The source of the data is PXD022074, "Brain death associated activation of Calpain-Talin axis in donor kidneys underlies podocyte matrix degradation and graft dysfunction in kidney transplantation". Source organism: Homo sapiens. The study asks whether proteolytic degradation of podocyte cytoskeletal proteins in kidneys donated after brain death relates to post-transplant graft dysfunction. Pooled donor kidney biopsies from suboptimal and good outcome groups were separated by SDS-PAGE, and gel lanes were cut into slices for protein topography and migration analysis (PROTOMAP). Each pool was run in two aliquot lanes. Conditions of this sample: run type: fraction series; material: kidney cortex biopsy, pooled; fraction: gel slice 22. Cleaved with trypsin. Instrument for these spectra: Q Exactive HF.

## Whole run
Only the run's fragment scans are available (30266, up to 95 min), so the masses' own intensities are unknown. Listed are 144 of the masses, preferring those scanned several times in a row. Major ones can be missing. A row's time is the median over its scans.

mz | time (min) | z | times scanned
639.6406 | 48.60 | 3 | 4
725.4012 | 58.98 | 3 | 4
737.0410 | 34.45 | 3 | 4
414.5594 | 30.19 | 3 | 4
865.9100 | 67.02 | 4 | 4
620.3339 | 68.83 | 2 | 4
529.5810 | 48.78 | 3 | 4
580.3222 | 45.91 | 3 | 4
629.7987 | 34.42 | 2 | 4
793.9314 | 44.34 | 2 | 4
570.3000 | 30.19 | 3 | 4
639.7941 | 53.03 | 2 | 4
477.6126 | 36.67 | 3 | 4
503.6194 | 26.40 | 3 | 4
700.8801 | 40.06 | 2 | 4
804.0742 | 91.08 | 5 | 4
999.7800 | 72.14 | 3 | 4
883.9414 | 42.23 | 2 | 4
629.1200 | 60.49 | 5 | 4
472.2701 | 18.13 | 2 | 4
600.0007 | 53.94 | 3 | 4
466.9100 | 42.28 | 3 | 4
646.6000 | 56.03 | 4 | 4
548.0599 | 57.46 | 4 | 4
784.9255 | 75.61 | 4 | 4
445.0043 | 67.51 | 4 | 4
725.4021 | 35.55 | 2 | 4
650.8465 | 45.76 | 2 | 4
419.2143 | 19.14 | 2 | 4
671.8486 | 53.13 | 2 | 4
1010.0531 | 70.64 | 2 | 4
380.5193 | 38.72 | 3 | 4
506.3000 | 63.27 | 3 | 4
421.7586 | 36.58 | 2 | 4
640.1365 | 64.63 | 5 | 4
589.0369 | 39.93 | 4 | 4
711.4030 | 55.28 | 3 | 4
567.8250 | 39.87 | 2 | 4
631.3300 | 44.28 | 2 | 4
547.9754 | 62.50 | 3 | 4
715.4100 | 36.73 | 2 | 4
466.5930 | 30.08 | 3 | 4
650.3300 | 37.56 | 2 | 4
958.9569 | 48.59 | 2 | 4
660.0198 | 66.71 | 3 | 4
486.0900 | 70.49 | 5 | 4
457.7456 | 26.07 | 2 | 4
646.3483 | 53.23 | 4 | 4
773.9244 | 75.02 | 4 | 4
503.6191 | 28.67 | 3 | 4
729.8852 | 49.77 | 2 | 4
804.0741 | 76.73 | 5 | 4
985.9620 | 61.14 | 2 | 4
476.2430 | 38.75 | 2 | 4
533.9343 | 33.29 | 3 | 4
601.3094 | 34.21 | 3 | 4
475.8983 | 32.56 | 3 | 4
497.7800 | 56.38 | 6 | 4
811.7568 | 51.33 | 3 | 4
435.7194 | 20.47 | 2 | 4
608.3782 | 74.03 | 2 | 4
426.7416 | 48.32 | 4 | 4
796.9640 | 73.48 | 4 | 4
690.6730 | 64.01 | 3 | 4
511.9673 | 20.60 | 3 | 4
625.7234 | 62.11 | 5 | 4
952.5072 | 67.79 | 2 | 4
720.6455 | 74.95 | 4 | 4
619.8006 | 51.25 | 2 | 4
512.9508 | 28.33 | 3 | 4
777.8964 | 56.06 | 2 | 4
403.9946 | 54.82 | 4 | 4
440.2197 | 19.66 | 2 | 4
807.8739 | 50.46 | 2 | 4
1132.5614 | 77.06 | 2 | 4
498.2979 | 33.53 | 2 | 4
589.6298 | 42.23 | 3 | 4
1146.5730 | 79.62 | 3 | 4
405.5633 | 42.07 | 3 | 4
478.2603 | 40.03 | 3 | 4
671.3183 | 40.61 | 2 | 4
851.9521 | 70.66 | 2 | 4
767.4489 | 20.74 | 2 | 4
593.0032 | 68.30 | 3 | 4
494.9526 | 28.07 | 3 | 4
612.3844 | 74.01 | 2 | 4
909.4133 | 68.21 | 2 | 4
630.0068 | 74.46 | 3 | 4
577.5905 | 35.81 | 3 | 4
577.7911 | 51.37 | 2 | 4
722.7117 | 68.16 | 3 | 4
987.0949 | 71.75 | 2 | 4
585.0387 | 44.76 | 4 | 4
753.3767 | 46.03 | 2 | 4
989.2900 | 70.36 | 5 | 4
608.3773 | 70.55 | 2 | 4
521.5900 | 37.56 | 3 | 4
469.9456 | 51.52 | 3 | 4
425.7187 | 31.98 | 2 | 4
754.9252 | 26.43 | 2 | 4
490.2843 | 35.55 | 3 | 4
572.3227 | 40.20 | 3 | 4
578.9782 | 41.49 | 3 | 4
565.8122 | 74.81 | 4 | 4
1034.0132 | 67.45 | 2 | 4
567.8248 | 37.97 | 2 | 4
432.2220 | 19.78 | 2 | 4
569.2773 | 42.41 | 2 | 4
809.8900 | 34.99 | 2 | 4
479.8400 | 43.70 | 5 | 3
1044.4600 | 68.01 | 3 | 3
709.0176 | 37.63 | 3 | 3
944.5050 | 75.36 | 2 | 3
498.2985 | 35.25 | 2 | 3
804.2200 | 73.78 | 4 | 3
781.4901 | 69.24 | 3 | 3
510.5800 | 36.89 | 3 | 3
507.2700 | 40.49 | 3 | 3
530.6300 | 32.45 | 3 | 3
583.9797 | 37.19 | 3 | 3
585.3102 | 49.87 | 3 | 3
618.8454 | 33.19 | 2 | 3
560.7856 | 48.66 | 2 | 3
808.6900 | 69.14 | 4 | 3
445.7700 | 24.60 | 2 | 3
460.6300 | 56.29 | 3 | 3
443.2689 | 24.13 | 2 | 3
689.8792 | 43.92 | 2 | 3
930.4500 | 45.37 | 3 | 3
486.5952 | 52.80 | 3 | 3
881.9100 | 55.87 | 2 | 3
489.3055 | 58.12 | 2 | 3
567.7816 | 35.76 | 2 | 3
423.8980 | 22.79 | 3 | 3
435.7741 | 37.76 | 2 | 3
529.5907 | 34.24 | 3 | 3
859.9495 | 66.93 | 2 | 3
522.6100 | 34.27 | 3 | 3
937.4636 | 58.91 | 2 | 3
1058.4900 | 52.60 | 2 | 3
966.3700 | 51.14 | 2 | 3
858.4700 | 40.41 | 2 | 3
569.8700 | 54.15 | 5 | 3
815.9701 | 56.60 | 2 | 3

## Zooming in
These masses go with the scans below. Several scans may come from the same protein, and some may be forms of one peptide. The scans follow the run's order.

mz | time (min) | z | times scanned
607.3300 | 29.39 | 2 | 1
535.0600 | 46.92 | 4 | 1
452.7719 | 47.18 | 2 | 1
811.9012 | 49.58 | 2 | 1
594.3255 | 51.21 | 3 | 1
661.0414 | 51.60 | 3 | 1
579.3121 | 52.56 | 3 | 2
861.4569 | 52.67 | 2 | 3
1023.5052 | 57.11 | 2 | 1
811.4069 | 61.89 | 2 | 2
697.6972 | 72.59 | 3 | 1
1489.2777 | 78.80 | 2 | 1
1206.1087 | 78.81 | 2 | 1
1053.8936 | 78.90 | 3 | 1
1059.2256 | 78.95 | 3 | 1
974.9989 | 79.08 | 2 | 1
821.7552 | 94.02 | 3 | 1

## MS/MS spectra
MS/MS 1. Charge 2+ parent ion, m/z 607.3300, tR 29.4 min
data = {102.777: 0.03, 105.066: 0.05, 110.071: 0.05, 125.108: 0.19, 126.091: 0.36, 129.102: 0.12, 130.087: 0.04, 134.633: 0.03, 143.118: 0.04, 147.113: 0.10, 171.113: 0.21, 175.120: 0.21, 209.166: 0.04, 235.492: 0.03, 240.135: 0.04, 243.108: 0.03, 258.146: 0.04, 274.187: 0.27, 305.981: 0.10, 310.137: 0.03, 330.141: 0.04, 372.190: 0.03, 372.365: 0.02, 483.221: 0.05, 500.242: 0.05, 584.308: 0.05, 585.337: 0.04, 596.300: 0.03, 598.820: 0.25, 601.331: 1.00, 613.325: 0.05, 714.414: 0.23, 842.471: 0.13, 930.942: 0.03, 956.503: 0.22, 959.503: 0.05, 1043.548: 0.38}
Candidate: [Acetyl]-KSNQIPTEVR
Confidence in the match: highly likely, 90%
Alternative assignments: none
Protein: FUN14 domain-containing protein 2 (FUNDC2, Q9BWH2)
Annotation:
175.120 y1
274.187 y2
601.331 y5
714.414 y6
842.471 y7
956.503 y8
1043.548 y9
171.113 b1
258.146 b2
372.190 b3
500.242 b4
613.325 b5
584.308 y5-NH3
240.135 b2-H2O
483.221 b4-NH3
596.300 b5-NH3
143.118 a1
585.337 a5
598.820 p-NH3^2
243.108 internal NQ
330.141 internal SNQ

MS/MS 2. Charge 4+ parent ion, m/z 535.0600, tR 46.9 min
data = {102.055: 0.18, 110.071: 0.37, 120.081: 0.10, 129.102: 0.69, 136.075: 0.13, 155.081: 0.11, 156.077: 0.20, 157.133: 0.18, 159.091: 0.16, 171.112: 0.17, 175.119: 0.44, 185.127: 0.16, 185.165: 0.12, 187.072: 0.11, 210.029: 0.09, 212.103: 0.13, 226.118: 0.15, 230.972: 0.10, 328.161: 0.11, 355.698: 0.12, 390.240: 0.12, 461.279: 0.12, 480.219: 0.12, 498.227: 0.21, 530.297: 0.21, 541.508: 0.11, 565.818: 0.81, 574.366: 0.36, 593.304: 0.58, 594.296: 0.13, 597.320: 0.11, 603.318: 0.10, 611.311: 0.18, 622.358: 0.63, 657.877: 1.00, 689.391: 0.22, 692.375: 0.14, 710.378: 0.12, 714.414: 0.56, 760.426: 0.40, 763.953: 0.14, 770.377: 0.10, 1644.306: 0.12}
Candidate: QASPNIVIALAGNKADLASKR
Confidence in the match: almost certain, 99%
Alternative assignments: none
Protein: Ras-related protein Rab-5C (RAB5C, P51148)
Annotation:
175.119 y1
390.240 y3
461.279 y4
574.366 y5
689.391 y6
760.426 y7
530.297 y10^2
565.818 y11^2
622.358 y12^2
657.877 y13^2
714.414 y14^2
763.953 y15^2
498.227 b5
611.311 b6
710.378 b7
480.219 b5-H2O
593.304 b6-H2O
594.296 b6-NH3
692.375 b7-H2O
157.133 internal IA-CO
185.127 internal IA
187.072 internal AD
212.103 internal PN

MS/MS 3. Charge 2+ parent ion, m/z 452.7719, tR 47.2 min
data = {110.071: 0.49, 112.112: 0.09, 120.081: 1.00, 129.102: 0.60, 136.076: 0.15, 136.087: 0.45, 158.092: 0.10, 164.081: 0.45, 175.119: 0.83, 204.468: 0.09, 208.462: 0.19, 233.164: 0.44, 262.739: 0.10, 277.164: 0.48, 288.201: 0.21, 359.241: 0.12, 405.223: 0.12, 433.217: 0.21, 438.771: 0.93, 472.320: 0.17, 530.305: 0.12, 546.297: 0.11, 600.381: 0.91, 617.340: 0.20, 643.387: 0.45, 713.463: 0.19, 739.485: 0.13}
Candidate: [Acetyl]-SRFLALR
Confidence in the match: highly likely, 85%
Alternative assignments: none
Protein: Protein L-Myc (MYCL, P12524) (or a close relative)
Annotation:
175.119 y1
288.201 y2
359.241 y3
472.320 y4
433.217 b3
546.297 b4
617.340 b5
158.092 y1-NH3
405.223 a3
120.081 Imm-F

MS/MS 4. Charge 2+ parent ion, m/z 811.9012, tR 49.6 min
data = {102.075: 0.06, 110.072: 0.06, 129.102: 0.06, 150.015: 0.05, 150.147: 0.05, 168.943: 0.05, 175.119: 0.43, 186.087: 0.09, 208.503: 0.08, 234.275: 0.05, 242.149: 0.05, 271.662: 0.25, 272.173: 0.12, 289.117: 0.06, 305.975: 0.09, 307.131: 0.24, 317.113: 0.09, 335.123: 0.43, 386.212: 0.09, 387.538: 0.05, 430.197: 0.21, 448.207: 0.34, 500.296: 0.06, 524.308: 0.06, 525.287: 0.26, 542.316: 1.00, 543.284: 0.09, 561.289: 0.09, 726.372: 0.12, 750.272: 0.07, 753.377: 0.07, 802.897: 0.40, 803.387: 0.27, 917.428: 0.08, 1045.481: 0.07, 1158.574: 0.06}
Candidate: [Acetyl]-EYLLQYNDPNRR
Confidence in the match: highly likely, 85%
Alternative assignments: none
Protein: NADH dehydrogenase [ubiquinone] 1 beta subcomplex subunit 4 (NDUFB4, O95168)
Annotation:
175.119 y1
542.316 y4
726.372 y11^2
335.123 b2
448.207 b3
561.289 b4
524.308 y4-H2O
525.287 y4-NH3
753.377 y6-H2O
917.428 y7-NH3
1045.481 y8-NH3
1158.574 y9-NH3
317.113 b2-H2O
430.197 b3-H2O
543.284 b4-H2O
307.131 a2
802.897 p-H2O^2
803.387 p-NH3^2
242.149 internal LQ

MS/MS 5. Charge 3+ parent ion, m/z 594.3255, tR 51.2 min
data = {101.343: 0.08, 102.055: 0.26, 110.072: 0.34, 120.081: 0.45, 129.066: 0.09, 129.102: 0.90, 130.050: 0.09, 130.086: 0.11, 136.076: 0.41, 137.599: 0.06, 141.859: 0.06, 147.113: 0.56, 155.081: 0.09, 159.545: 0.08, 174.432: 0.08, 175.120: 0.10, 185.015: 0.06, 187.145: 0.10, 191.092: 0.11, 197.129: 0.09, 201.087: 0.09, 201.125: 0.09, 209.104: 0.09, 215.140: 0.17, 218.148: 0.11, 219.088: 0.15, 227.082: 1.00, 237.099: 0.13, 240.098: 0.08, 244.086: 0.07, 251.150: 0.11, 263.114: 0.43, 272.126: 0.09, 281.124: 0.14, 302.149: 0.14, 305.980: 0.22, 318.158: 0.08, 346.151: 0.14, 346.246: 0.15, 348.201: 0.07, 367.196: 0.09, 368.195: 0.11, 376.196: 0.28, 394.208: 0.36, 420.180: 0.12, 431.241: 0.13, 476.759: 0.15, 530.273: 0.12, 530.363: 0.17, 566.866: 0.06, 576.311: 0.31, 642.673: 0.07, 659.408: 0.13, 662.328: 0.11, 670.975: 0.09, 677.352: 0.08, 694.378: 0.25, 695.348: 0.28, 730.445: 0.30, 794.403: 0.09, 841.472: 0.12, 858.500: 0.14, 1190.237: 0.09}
Candidate: [Acetyl]-THLPGFVEQAEALKAK
Confidence in the match: highly likely, 90%
Alternative assignments: none
Protein: Peroxiredoxin-5, mitochondrial (PRDX5, P30044)
Annotation:
147.113 y1
218.148 y2
346.246 y3
530.363 y5
659.408 y6
730.445 y7
858.500 y8
694.378 y13^2
281.124 b2
394.208 b3
695.348 b6
129.102 y1-H2O
130.086 y1-NH3
201.125 y2-NH3
841.472 y8-NH3
263.114 b2-H2O
376.196 b3-H2O
530.273 b5-H2O
155.081 internal PG
201.087 internal AE
251.150 internal HL
272.126 internal AEA
302.149 internal PGF
348.201 internal HLP
102.055 Imm-E
110.072 Imm-H
120.081 Imm-F

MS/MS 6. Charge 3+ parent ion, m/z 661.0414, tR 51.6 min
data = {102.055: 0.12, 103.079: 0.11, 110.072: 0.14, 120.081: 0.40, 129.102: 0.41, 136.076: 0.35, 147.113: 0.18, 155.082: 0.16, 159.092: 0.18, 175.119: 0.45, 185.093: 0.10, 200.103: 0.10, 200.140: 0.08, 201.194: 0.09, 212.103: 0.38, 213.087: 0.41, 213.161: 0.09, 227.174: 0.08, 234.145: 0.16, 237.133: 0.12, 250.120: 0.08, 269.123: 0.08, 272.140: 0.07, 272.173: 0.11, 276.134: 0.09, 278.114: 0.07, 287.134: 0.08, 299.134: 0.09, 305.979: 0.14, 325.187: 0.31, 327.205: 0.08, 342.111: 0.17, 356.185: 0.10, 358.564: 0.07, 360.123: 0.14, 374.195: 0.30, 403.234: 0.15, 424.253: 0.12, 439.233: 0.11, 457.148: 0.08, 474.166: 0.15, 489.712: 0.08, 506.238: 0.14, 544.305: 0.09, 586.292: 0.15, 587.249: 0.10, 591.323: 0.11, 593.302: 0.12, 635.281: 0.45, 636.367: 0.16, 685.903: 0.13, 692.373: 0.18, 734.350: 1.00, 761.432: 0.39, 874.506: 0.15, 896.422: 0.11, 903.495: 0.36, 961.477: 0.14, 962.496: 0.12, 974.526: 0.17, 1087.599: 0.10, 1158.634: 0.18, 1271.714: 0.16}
Compared with scan 2, the neutral mass is about 156.11 Da lighter. Moved by the same mass, divided by the ion's charge: that scan's y12^2 to 544.305 (y11^2 here), y14^2 to 636.367 (y13^2 here), y15^2 to 685.903 (y14^2 here).
Candidate: QASPNIVIALAGNKADLASK
Confidence in the match: almost certain, 99%
Alternative assignments: none
Protein: Ras-related protein Rab-5C (RAB5C, P51148)
Annotation:
147.113 y1
234.145 y2
903.495 y9
974.526 y10
1087.599 y11
544.305 y11^2
1158.634 y12
1271.714 y13
636.367 y13^2
685.903 y14^2
200.103 b2
287.134 b3
129.102 y1-H2O
269.123 b3-H2O
593.302 b6-H2O
692.373 b7-H2O
299.134 internal SPN
325.187 internal PNI
327.205 internal NIV
424.253 internal PNIV

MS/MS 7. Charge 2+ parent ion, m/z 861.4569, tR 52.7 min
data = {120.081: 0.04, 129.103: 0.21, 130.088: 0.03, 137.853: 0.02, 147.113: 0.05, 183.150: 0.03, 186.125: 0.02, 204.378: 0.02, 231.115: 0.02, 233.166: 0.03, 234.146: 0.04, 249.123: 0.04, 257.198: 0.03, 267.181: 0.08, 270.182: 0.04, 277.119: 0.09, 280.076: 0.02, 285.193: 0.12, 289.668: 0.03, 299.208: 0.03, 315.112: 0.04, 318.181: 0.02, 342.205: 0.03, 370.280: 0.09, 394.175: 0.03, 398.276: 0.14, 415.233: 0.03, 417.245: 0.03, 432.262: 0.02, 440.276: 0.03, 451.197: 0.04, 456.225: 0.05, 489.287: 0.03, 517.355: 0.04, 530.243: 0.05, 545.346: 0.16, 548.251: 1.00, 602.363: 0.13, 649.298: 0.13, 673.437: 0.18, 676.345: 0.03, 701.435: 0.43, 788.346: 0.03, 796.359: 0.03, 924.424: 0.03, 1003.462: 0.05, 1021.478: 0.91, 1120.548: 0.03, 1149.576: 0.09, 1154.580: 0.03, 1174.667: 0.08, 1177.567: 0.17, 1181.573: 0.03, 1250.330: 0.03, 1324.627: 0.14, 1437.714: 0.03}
Candidate: KGVLFGVPGAFTPGC[Carbamidomethyl]SK
Confidence in the match: almost certain, 99%
Alternative assignments: none
Protein: Peroxiredoxin-5, mitochondrial (PRDX5, P30044)
Annotation:
147.113 y1
234.146 y2
394.175 y3
451.197 y4
548.251 y5
649.298 y6
796.359 y7
924.424 y9
1021.478 y10
1120.548 y11
1177.567 y12
1324.627 y13
1437.714 y14
186.125 b2
285.193 b3
398.276 b4
545.346 b5
602.363 b6
701.435 b7
1174.667 b12
129.103 y1-H2O
130.088 y1-NH3
530.243 y5-H2O
1003.462 y10-H2O
267.181 b3-H2O
257.198 a3
370.280 a4
673.437 a7
231.115 internal FT-H2O
249.123 internal FT
270.182 internal GVL
315.112 internal PGC[Carbamidomethyl]
318.181 internal LFG
120.081 Imm-F

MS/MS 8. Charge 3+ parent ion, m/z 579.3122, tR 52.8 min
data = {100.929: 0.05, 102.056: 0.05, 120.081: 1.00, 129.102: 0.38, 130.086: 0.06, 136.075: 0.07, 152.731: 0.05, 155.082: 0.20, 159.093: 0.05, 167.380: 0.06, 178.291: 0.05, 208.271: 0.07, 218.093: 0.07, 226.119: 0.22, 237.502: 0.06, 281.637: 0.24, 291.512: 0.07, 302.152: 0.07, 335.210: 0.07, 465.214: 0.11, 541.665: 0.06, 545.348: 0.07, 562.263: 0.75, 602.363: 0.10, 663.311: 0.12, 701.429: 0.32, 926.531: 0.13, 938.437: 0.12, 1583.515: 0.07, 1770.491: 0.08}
Against scan 7, this peptide measures about 14.02 Da heavier. The peaks in common include that scan's b5, b6 and b7. Shifted by that mass: scan 7's y4 to 465.214, y5 to 562.263, y6 to 663.311, y9 to 938.437.
Candidate: KGVLFGVPGAFTPGC[Propionamide]SK
Confidence in the match: more likely than not, 70%
Alternative assignments: none
Protein: Peroxiredoxin-5, mitochondrial (PRDX5, P30044), if the peptide is right
Annotation:
465.214 y4
562.263 y5
281.637 y5^2
663.311 y6
938.437 y9
545.348 b5
602.363 b6
701.429 b7
926.531 b10
129.102 y1-H2O
130.086 y1-NH3
155.082 internal PG
226.119 internal PGA
120.081 Imm-F

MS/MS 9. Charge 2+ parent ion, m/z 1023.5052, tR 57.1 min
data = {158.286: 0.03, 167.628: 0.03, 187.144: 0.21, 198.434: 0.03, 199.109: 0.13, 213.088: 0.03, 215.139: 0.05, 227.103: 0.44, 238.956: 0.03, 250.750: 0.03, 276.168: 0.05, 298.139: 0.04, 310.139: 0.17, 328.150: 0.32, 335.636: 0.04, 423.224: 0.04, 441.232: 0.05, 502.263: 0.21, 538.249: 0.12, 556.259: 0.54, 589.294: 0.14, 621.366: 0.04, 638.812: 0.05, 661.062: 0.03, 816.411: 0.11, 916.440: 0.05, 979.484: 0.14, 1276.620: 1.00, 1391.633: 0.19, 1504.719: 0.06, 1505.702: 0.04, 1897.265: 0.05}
Candidate: TLPETLDPAEYNISPETR
Confidence in the match: almost certain, 99%
Alternative assignments: none
Protein: NADH dehydrogenase [ubiquinone] 1 beta subcomplex subunit 4 (NDUFB4, O95168)
Annotation:
276.168 y2
502.263 y4
589.294 y5
816.411 y7
979.484 y8
1276.620 y11
638.812 y11^2
1391.633 y12
1504.719 y13
916.440 y16^2
215.139 b2
441.232 b4
423.224 b4-H2O
187.144 a2
199.109 internal PE-CO
213.088 internal DP
227.103 internal PE
298.139 internal PAE
310.139 internal PET-H2O
328.150 internal PET
556.259 internal PETLD

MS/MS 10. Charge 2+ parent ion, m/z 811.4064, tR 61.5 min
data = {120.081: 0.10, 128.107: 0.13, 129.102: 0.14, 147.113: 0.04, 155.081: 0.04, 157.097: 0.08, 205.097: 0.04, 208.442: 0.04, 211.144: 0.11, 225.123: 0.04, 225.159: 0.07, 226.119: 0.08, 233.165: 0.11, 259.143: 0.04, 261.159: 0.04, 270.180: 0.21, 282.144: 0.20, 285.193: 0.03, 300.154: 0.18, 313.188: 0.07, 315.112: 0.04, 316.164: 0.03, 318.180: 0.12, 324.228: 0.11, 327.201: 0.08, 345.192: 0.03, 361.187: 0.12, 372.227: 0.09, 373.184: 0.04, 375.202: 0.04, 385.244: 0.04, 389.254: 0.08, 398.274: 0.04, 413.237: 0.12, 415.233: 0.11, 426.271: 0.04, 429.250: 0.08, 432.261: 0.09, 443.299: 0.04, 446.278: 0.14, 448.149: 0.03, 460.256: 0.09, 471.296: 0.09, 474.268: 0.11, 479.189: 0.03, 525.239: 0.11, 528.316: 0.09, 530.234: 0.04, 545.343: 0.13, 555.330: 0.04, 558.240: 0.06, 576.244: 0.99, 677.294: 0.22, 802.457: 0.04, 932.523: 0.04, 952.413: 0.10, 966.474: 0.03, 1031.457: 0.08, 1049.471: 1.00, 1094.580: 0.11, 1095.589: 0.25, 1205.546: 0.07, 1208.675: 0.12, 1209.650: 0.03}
Candidate: GVLFGVPGAFTPGC[Carbamidomethyl]S[Formyl]K
Confidence in the match: highly likely, 85%
Alternative assignments: none
Protein: Peroxiredoxin-5, mitochondrial (PRDX5, P30044)
Annotation:
147.113 y1
479.189 y4
576.244 y5
677.294 y6
952.413 y9
1049.471 y10
525.239 y10^2
1205.546 y12
157.097 b2
270.180 b3
474.268 b5
558.240 y5-H2O
1031.457 y10-H2O
555.330 b6-H2O
129.102 a2
446.278 a5
155.081 internal PG
205.097 internal FG
226.119 internal PGA
233.165 internal LF-CO
261.159 internal LF
315.112 internal PGC[Carbamidomethyl]
318.180 internal LFG
373.184 internal PGAF
120.081 Imm-F

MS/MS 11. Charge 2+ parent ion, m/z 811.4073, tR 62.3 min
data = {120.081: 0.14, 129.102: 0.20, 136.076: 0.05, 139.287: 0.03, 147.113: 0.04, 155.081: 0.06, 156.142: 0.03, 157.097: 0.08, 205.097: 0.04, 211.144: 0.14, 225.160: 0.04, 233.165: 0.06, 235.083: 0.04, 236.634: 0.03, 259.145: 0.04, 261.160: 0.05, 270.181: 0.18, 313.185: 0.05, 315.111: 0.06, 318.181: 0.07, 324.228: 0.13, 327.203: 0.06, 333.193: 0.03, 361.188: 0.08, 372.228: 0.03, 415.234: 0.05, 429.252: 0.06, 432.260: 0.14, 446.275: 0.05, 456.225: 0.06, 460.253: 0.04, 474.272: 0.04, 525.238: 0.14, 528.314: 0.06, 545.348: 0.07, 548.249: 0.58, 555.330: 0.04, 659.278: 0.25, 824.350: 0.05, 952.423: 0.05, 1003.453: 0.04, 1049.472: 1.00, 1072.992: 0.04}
The same precursor as scan 10. A modification may sit on another residue here, which would move the fragments between the two sites. The peaks in common include that scan's b2, b3, b5, y1, y9, y10 and y10^2.
Candidate: GVLFGVPGAFT[Formyl]PGC[Carbamidomethyl]SK
Confidence in the match: highly likely, 85%
Alternative assignments: none
Protein: Peroxiredoxin-5, mitochondrial (PRDX5, P30044)
Annotation:
147.113 y1
548.249 y5
952.423 y9
1049.472 y10
525.238 y10^2
157.097 b2
270.181 b3
474.272 b5
659.278 y6-H2O
555.330 b6-H2O
129.102 a2
446.275 a5
155.081 internal PG
205.097 internal FG
233.165 internal LF-CO
261.160 internal LF
315.111 internal PGC[Carbamidomethyl]
318.181 internal LFG
120.081 Imm-F

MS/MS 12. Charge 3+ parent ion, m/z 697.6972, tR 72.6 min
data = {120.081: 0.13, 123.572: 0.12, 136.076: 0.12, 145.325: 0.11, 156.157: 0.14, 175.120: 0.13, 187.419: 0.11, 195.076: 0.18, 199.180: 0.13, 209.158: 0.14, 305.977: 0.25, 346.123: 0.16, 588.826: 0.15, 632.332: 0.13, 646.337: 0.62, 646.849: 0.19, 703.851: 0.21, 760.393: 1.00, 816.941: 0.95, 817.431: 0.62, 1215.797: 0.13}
Candidate: ETDLLLDDS[Formyl]LVSIFGNRR
Confidence in the match: less likely, 20%
Alternative assignments: ETDLLLDDSLVS[Formyl]IFGNRR (less likely, 20%)
The doubt is over which residue is modified.
Protein: Peroxiredoxin-5, mitochondrial (PRDX5, P30044), if the peptide is right
Annotation for the leading candidate:
175.120 y1
588.826 y10^2
646.337 y11^2
703.851 y12^2
760.393 y13^2
816.941 y14^2
346.123 b3
632.332 y5-NH3
120.081 Imm-F

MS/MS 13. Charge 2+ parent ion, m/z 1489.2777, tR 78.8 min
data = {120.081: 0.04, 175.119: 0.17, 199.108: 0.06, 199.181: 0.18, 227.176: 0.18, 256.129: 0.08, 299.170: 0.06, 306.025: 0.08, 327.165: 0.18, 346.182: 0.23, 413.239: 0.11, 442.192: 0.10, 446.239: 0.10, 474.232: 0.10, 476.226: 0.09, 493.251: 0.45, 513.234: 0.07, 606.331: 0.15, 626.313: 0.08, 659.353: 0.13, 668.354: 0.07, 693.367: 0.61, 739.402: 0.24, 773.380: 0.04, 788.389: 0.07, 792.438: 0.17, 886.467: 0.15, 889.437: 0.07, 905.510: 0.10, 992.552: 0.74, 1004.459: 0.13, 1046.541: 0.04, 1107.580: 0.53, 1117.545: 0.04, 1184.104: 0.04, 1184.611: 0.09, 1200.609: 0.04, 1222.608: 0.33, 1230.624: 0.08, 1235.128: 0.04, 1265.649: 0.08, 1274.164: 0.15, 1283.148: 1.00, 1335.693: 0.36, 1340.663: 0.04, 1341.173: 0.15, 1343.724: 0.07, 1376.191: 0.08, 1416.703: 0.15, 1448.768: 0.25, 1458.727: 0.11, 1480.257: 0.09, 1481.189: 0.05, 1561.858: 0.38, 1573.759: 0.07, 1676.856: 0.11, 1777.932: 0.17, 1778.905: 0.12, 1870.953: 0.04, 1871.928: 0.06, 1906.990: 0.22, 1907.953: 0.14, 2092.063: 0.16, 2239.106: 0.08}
Candidate: LLADPTGAFGKETDLLLDDSLVSIFGNR
Confidence in the match: almost certain, 99%
Alternative assignments: none
Protein: Peroxiredoxin-5, mitochondrial (PRDX5, P30044)
Annotation:
175.119 y1
346.182 y3
493.251 y4
606.331 y5
693.367 y6
792.438 y7
905.510 y8
992.552 y9
1107.580 y10
1222.608 y11
1335.693 y12
1448.768 y13
1561.858 y14
1676.856 y15
1777.932 y16
1906.990 y17
2092.063 y19
1046.541 y19^2
1184.104 y22^2
1283.148 y24^2
1340.663 y25^2
1376.191 y26^2
227.176 b2
413.239 b4
668.354 b7
739.402 b8
886.467 b9
1200.609 b12
1416.703 b14
1870.953 b18
476.226 y4-NH3
1274.164 y24-H2O^2
199.181 a2
1480.257 p-H2O^2
199.108 internal PT
256.129 internal PTG
327.165 internal PTGA
474.232 internal PTGAF
120.081 Imm-F
1184.611 y22^2 M+1

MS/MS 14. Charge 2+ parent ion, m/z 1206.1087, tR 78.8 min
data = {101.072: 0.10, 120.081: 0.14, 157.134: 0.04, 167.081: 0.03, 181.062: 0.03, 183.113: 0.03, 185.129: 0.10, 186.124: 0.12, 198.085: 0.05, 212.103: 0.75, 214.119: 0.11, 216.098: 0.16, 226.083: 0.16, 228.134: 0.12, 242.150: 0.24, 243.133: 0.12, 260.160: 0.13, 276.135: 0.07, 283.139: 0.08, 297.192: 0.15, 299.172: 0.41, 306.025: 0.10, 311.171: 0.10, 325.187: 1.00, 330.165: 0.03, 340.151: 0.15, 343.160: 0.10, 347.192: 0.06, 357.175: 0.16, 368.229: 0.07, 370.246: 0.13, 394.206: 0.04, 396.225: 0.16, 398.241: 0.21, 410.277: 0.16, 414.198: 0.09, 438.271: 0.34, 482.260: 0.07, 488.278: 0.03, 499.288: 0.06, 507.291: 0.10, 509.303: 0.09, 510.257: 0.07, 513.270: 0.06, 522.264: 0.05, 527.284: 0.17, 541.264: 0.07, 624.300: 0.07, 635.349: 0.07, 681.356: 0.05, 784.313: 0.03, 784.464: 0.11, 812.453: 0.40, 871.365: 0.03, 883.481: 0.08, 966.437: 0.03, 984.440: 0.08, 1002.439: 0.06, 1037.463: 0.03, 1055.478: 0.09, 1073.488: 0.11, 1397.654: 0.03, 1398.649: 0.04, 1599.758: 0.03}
Candidate: unidentified

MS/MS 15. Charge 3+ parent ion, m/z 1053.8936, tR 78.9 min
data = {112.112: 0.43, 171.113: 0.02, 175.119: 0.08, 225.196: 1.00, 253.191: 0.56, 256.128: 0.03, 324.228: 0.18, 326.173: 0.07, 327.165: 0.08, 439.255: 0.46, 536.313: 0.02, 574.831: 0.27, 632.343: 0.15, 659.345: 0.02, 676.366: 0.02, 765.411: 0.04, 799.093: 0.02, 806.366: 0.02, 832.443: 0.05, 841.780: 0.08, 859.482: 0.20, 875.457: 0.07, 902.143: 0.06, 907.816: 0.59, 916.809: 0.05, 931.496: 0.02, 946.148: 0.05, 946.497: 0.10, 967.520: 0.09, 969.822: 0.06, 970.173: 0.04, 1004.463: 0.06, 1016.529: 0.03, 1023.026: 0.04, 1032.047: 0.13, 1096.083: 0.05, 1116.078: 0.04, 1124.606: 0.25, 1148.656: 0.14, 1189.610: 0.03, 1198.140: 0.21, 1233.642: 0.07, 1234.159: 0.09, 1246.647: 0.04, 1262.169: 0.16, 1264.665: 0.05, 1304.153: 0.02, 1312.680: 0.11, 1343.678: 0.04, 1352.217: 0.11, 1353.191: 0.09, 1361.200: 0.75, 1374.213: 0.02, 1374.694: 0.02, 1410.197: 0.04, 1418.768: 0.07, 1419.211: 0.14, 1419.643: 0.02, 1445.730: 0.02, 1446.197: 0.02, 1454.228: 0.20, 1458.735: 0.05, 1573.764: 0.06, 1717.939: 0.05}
Candidate: [Delta:H(2)C(2)]-LLADPTGAFGKETDLLLDDSLVSIFGNRR
Confidence in the match: highly likely, 90%
Alternative assignments: none
Protein: Peroxiredoxin-5, mitochondrial (PRDX5, P30044)
Annotation:
175.119 y1
1148.656 y10
574.831 y10^2
632.343 y11^2
1717.939 y15
859.482 y15^2
967.520 y17^2
1032.047 y18^2
1096.083 y19^2
1124.606 y20^2
1198.140 y21^2
1233.642 y22^2
1262.169 y23^2
1312.680 y24^2
1361.200 y25^2
946.148 y26^3
1454.228 y27^2
253.191 b2
324.228 b3
439.255 b4
536.313 b5
765.411 b8
832.443 y7-NH3
931.496 y8-NH3
1246.647 y11-NH3
1023.026 y18-H2O^2
1116.078 y20-NH3^2
1189.610 y21-NH3^2
1304.153 y24-NH3^2
1352.217 y25-H2O^2
1410.197 y26-NH3^2
1445.730 y27-NH3^2
676.366 b7-H2O
112.112 a1
225.196 a2
256.128 internal PTG
327.165 internal PTGA

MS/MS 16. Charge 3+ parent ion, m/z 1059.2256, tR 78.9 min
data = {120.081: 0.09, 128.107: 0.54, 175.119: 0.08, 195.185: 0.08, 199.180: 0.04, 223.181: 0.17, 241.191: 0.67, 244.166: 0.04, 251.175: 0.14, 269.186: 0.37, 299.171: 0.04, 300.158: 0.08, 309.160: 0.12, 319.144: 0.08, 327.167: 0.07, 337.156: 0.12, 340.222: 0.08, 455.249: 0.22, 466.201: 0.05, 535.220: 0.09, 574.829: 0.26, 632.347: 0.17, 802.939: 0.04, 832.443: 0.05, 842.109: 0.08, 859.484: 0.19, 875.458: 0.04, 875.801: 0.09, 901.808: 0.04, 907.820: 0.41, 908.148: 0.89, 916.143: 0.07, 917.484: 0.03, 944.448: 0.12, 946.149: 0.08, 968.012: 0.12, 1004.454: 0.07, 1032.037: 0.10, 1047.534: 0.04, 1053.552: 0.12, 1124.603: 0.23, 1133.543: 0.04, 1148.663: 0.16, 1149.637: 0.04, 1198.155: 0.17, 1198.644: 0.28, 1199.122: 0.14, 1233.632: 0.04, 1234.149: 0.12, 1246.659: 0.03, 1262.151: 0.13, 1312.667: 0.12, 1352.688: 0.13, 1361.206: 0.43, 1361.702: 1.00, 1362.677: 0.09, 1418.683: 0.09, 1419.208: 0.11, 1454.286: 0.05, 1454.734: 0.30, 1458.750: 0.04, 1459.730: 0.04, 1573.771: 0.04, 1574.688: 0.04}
Against scan 15, this peptide measures about 16.00 Da heavier. Recurring here: scan 15's y18^2, y20^2, y21^2, y22^2, y23^2, y24^2, y25^2 and y26^3. Shifted by that mass: scan 15's b2 to 269.186, b3 to 340.222, b4 to 455.249.
Candidate: [Acetyl]-LLADPTGAFGKETDLLLDDSLVSIFGNRR
Confidence in the match: highly likely, 85%
Alternative assignments: none
Protein: Peroxiredoxin-5, mitochondrial (PRDX5, P30044)
Annotation:
175.119 y1
1148.663 y10
574.829 y10^2
632.347 y11^2
802.939 y14^2
859.484 y15^2
1032.037 y18^2
1124.603 y20^2
1198.155 y21^2
1233.632 y22^2
1262.151 y23^2
1312.667 y24^2
1361.206 y25^2
946.149 y26^3
269.186 b2
340.222 b3
455.249 b4
832.443 y7-NH3
1246.659 y11-NH3
1361.702 y12-NH3
1352.688 y25-NH3^2
251.175 b2-H2O
1199.122 b23-NH3^2
128.107 a1
241.191 a2
1053.552 p-NH3^3
327.167 internal PTGA
120.081 Imm-F

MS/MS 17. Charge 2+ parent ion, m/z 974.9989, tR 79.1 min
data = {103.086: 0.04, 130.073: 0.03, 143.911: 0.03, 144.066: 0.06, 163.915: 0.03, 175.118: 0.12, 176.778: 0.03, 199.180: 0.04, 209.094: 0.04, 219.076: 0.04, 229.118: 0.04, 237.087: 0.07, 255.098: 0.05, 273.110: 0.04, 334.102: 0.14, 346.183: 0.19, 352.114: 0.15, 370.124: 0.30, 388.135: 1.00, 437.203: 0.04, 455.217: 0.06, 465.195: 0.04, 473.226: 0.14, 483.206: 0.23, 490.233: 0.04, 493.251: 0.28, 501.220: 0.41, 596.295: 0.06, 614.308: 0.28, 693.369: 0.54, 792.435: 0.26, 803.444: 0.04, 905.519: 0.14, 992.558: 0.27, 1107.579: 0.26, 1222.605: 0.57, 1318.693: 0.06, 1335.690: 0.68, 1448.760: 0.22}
Relative to scan 13, the neutral mass is about 1028.56 Da lighter. Shared peaks include scan 13's y6, y7, y8, y9, y10, y11, y12 and y13.
Candidate: [Acetyl]-ETDLLLDDSLVSIFGNR
Confidence in the match: highly likely, 85%
Alternative assignments: none
Protein: Peroxiredoxin-5, mitochondrial (PRDX5, P30044)
Annotation:
175.118 y1
346.183 y3
493.251 y4
693.369 y6
792.435 y7
905.519 y8
992.558 y9
1107.579 y10
1222.605 y11
1335.690 y12
1448.760 y13
273.110 b2
388.135 b3
501.220 b4
614.308 b5
255.098 b2-H2O
370.124 b3-H2O
483.206 b4-H2O
596.295 b5-H2O
144.066 a1
473.226 a4
229.118 internal DL

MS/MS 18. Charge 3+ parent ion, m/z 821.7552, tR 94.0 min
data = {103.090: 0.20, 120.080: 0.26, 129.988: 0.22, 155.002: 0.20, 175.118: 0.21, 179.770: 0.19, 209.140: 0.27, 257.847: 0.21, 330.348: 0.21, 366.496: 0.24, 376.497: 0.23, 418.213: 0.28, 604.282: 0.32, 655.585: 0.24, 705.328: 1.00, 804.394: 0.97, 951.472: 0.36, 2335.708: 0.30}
Candidate: AKGVQVVAC[Carbamidomethyl]LSVNDAFVTGEWGR
Confidence in the match: highly likely, 90%
Alternative assignments: none
Protein: Peroxiredoxin-5, mitochondrial (PRDX5, P30044)
Annotation:
175.118 y1
418.213 y3
604.282 y5
705.328 y6
804.394 y7
951.472 y8
120.080 b3-H2O^2

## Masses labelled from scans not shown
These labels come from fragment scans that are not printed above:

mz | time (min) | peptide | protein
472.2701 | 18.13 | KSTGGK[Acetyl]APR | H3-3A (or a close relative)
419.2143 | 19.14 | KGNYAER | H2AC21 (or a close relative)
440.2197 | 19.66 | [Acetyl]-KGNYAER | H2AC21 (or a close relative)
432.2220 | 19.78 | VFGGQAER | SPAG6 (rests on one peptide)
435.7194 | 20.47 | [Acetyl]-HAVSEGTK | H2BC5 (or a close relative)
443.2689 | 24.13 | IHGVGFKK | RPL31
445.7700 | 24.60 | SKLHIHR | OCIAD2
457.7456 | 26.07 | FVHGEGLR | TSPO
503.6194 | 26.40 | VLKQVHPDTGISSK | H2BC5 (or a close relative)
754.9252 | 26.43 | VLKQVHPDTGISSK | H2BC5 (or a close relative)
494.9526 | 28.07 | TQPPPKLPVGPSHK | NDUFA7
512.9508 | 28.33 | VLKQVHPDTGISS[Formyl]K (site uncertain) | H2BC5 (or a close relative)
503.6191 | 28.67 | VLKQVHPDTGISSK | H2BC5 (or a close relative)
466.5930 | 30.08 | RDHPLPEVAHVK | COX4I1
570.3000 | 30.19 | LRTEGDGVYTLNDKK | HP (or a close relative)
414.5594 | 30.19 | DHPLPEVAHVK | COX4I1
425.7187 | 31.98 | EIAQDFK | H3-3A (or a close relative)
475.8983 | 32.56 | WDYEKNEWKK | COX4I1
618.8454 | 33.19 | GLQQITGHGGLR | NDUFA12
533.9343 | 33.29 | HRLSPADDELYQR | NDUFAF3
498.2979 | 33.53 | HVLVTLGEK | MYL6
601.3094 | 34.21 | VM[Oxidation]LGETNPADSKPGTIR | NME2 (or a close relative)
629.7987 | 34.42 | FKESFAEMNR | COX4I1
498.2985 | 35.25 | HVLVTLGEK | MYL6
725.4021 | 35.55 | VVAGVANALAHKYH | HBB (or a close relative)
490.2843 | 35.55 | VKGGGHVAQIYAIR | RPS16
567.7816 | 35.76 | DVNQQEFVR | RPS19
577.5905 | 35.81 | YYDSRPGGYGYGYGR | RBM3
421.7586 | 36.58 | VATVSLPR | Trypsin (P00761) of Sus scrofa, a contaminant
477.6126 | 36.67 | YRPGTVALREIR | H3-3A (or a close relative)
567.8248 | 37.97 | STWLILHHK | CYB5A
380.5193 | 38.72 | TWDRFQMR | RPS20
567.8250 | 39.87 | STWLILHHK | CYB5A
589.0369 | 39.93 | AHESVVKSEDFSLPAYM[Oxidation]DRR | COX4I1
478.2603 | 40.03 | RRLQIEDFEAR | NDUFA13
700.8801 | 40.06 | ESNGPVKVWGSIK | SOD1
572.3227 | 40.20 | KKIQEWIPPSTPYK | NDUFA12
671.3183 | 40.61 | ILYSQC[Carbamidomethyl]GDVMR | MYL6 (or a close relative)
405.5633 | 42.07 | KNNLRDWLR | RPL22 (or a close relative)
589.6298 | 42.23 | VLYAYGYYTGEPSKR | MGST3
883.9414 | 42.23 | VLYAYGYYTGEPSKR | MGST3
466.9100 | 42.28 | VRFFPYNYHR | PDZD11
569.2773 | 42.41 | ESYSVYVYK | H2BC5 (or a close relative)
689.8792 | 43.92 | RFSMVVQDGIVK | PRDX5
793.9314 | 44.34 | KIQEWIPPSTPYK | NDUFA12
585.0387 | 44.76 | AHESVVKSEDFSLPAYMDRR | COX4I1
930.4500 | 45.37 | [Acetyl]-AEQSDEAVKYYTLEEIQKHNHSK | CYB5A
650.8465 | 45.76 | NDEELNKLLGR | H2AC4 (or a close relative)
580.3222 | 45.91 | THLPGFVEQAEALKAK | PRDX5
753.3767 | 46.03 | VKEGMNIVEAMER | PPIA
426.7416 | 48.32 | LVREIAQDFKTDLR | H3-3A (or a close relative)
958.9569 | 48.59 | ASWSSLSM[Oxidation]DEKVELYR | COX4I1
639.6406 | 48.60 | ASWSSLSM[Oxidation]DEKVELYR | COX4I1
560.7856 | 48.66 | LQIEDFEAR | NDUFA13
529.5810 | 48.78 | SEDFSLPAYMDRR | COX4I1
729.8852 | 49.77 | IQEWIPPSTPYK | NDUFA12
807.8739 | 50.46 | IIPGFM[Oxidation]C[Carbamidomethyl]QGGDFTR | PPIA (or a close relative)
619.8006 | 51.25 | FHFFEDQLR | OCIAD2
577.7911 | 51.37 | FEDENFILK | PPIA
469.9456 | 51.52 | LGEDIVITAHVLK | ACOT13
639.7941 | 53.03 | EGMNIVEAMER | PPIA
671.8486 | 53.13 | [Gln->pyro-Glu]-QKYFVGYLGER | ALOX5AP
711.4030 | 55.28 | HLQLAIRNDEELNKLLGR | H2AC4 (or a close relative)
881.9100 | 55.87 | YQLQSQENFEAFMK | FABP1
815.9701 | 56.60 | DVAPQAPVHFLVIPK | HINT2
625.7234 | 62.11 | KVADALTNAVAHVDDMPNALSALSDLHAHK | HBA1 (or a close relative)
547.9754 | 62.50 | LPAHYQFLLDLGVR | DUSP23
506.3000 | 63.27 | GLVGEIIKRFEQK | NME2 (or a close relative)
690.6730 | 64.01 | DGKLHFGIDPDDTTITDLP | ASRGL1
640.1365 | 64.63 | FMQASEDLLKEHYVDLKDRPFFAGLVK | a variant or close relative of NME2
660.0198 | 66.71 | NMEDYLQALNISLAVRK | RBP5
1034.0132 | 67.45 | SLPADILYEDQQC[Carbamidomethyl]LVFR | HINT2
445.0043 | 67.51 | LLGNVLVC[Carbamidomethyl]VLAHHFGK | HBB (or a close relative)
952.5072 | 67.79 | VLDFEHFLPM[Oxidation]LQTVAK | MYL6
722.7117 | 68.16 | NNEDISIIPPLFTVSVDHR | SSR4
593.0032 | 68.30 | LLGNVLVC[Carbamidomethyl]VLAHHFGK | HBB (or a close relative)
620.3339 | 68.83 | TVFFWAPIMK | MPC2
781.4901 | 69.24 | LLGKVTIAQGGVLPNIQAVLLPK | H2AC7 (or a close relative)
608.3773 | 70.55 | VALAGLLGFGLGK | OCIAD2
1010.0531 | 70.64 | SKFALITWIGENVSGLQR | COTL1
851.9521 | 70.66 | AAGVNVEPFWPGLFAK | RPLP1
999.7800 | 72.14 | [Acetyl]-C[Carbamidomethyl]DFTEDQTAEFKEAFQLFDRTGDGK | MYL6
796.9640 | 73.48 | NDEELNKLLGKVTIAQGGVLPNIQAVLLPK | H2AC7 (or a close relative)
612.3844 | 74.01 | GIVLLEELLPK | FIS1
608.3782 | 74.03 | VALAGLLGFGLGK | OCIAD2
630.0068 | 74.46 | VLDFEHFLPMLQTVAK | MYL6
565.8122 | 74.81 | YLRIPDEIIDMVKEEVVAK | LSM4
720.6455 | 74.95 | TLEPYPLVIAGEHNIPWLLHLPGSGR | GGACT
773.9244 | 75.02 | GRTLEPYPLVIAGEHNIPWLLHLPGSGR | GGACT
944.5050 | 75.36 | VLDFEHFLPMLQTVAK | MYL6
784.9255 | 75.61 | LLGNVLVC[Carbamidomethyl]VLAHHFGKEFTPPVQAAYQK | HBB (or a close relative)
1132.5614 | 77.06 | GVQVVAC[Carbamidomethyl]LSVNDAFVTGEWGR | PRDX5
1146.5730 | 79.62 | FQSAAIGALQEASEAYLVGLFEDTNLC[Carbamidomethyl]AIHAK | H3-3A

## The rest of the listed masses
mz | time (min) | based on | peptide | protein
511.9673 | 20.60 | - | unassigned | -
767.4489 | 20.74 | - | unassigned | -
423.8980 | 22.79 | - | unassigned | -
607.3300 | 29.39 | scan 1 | [Acetyl]-KSNQIPTEVR | FUNDC2
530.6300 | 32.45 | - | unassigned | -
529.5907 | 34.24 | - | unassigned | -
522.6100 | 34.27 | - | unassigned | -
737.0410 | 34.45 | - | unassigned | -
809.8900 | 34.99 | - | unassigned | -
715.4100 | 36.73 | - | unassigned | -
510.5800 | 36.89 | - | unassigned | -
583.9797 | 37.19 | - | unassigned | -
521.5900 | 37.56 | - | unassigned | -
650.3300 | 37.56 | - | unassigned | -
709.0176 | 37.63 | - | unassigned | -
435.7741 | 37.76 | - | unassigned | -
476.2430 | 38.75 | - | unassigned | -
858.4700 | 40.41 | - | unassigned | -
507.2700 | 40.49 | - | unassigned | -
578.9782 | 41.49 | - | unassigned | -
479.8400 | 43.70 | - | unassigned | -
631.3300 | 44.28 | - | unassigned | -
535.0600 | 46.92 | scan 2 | QASPNIVIALAGNKADLASKR | RAB5C
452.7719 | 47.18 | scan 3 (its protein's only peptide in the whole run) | [Acetyl]-SRFLALR | MYCL (or a close relative) (rests on one peptide)
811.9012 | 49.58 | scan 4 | [Acetyl]-EYLLQYNDPNRR | NDUFB4
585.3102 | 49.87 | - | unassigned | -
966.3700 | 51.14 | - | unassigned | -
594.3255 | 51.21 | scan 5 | [Acetyl]-THLPGFVEQAEALKAK | PRDX5
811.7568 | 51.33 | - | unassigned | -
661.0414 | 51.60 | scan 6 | QASPNIVIALAGNKADLASK | RAB5C
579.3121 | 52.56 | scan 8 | KGVLFGVPGAFTPGC[Propionamide]SK (uncertain) | PRDX5, if the peptide is right
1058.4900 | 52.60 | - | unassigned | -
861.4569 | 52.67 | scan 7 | KGVLFGVPGAFTPGC[Carbamidomethyl]SK | PRDX5
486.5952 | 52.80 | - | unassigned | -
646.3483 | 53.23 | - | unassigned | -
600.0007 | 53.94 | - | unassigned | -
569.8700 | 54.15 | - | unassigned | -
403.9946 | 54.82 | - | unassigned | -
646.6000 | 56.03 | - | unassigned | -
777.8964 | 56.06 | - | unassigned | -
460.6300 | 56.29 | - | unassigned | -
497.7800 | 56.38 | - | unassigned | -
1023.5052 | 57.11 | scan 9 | TLPETLDPAEYNISPETR | NDUFB4
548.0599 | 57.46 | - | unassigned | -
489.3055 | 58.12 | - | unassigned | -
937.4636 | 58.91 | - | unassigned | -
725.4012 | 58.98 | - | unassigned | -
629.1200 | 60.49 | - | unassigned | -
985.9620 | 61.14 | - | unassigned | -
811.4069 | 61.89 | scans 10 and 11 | GVLFGVPGAFT[Formyl]PGC[Carbamidomethyl]SK | PRDX5
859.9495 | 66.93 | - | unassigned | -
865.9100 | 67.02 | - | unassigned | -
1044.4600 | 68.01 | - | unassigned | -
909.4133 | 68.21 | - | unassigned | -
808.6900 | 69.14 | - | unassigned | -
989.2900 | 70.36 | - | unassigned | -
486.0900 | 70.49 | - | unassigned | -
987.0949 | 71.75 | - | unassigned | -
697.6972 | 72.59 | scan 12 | ETDLLLDDS[Formyl]LVSIFGNRR (only a guess) | PRDX5, if the peptide is right
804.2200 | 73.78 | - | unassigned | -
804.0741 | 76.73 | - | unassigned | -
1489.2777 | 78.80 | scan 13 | LLADPTGAFGKETDLLLDDSLVSIFGNR | PRDX5
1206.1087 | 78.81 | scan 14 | unassigned | -
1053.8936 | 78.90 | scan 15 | [Delta:H(2)C(2)]-LLADPTGAFGKETDLLLDDSLVSIFGNRR | PRDX5
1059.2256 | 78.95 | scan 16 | [Acetyl]-LLADPTGAFGKETDLLLDDSLVSIFGNRR | PRDX5
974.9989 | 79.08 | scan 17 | [Acetyl]-ETDLLLDDSLVSIFGNR | PRDX5
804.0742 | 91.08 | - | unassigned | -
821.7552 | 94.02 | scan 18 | AKGVQVVAC[Carbamidomethyl]LSVNDAFVTGEWGR | PRDX5

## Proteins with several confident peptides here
- Scans 2 and 6: 2 peptides of Ras-related protein Rab-5C (RAB5C, P51148). These scans cover residues 122-142 of its 216 residues.
- Scans 4 and 9: 2 peptides of NADH dehydrogenase [ubiquinone] 1 beta subcomplex subunit 4 (NDUFB4, O95168). These scans cover residues 13-30 and 46-57 of its 129 residues.
- Scans 5, 7, 10, 11, 13, 15, 16, 17 and 18: 7 peptides of Peroxiredoxin-5, mitochondrial (PRDX5, P30044). These scans cover residues 86-139 and 149-177 of its 214 residues. Scans 8 and 12 may belong here too.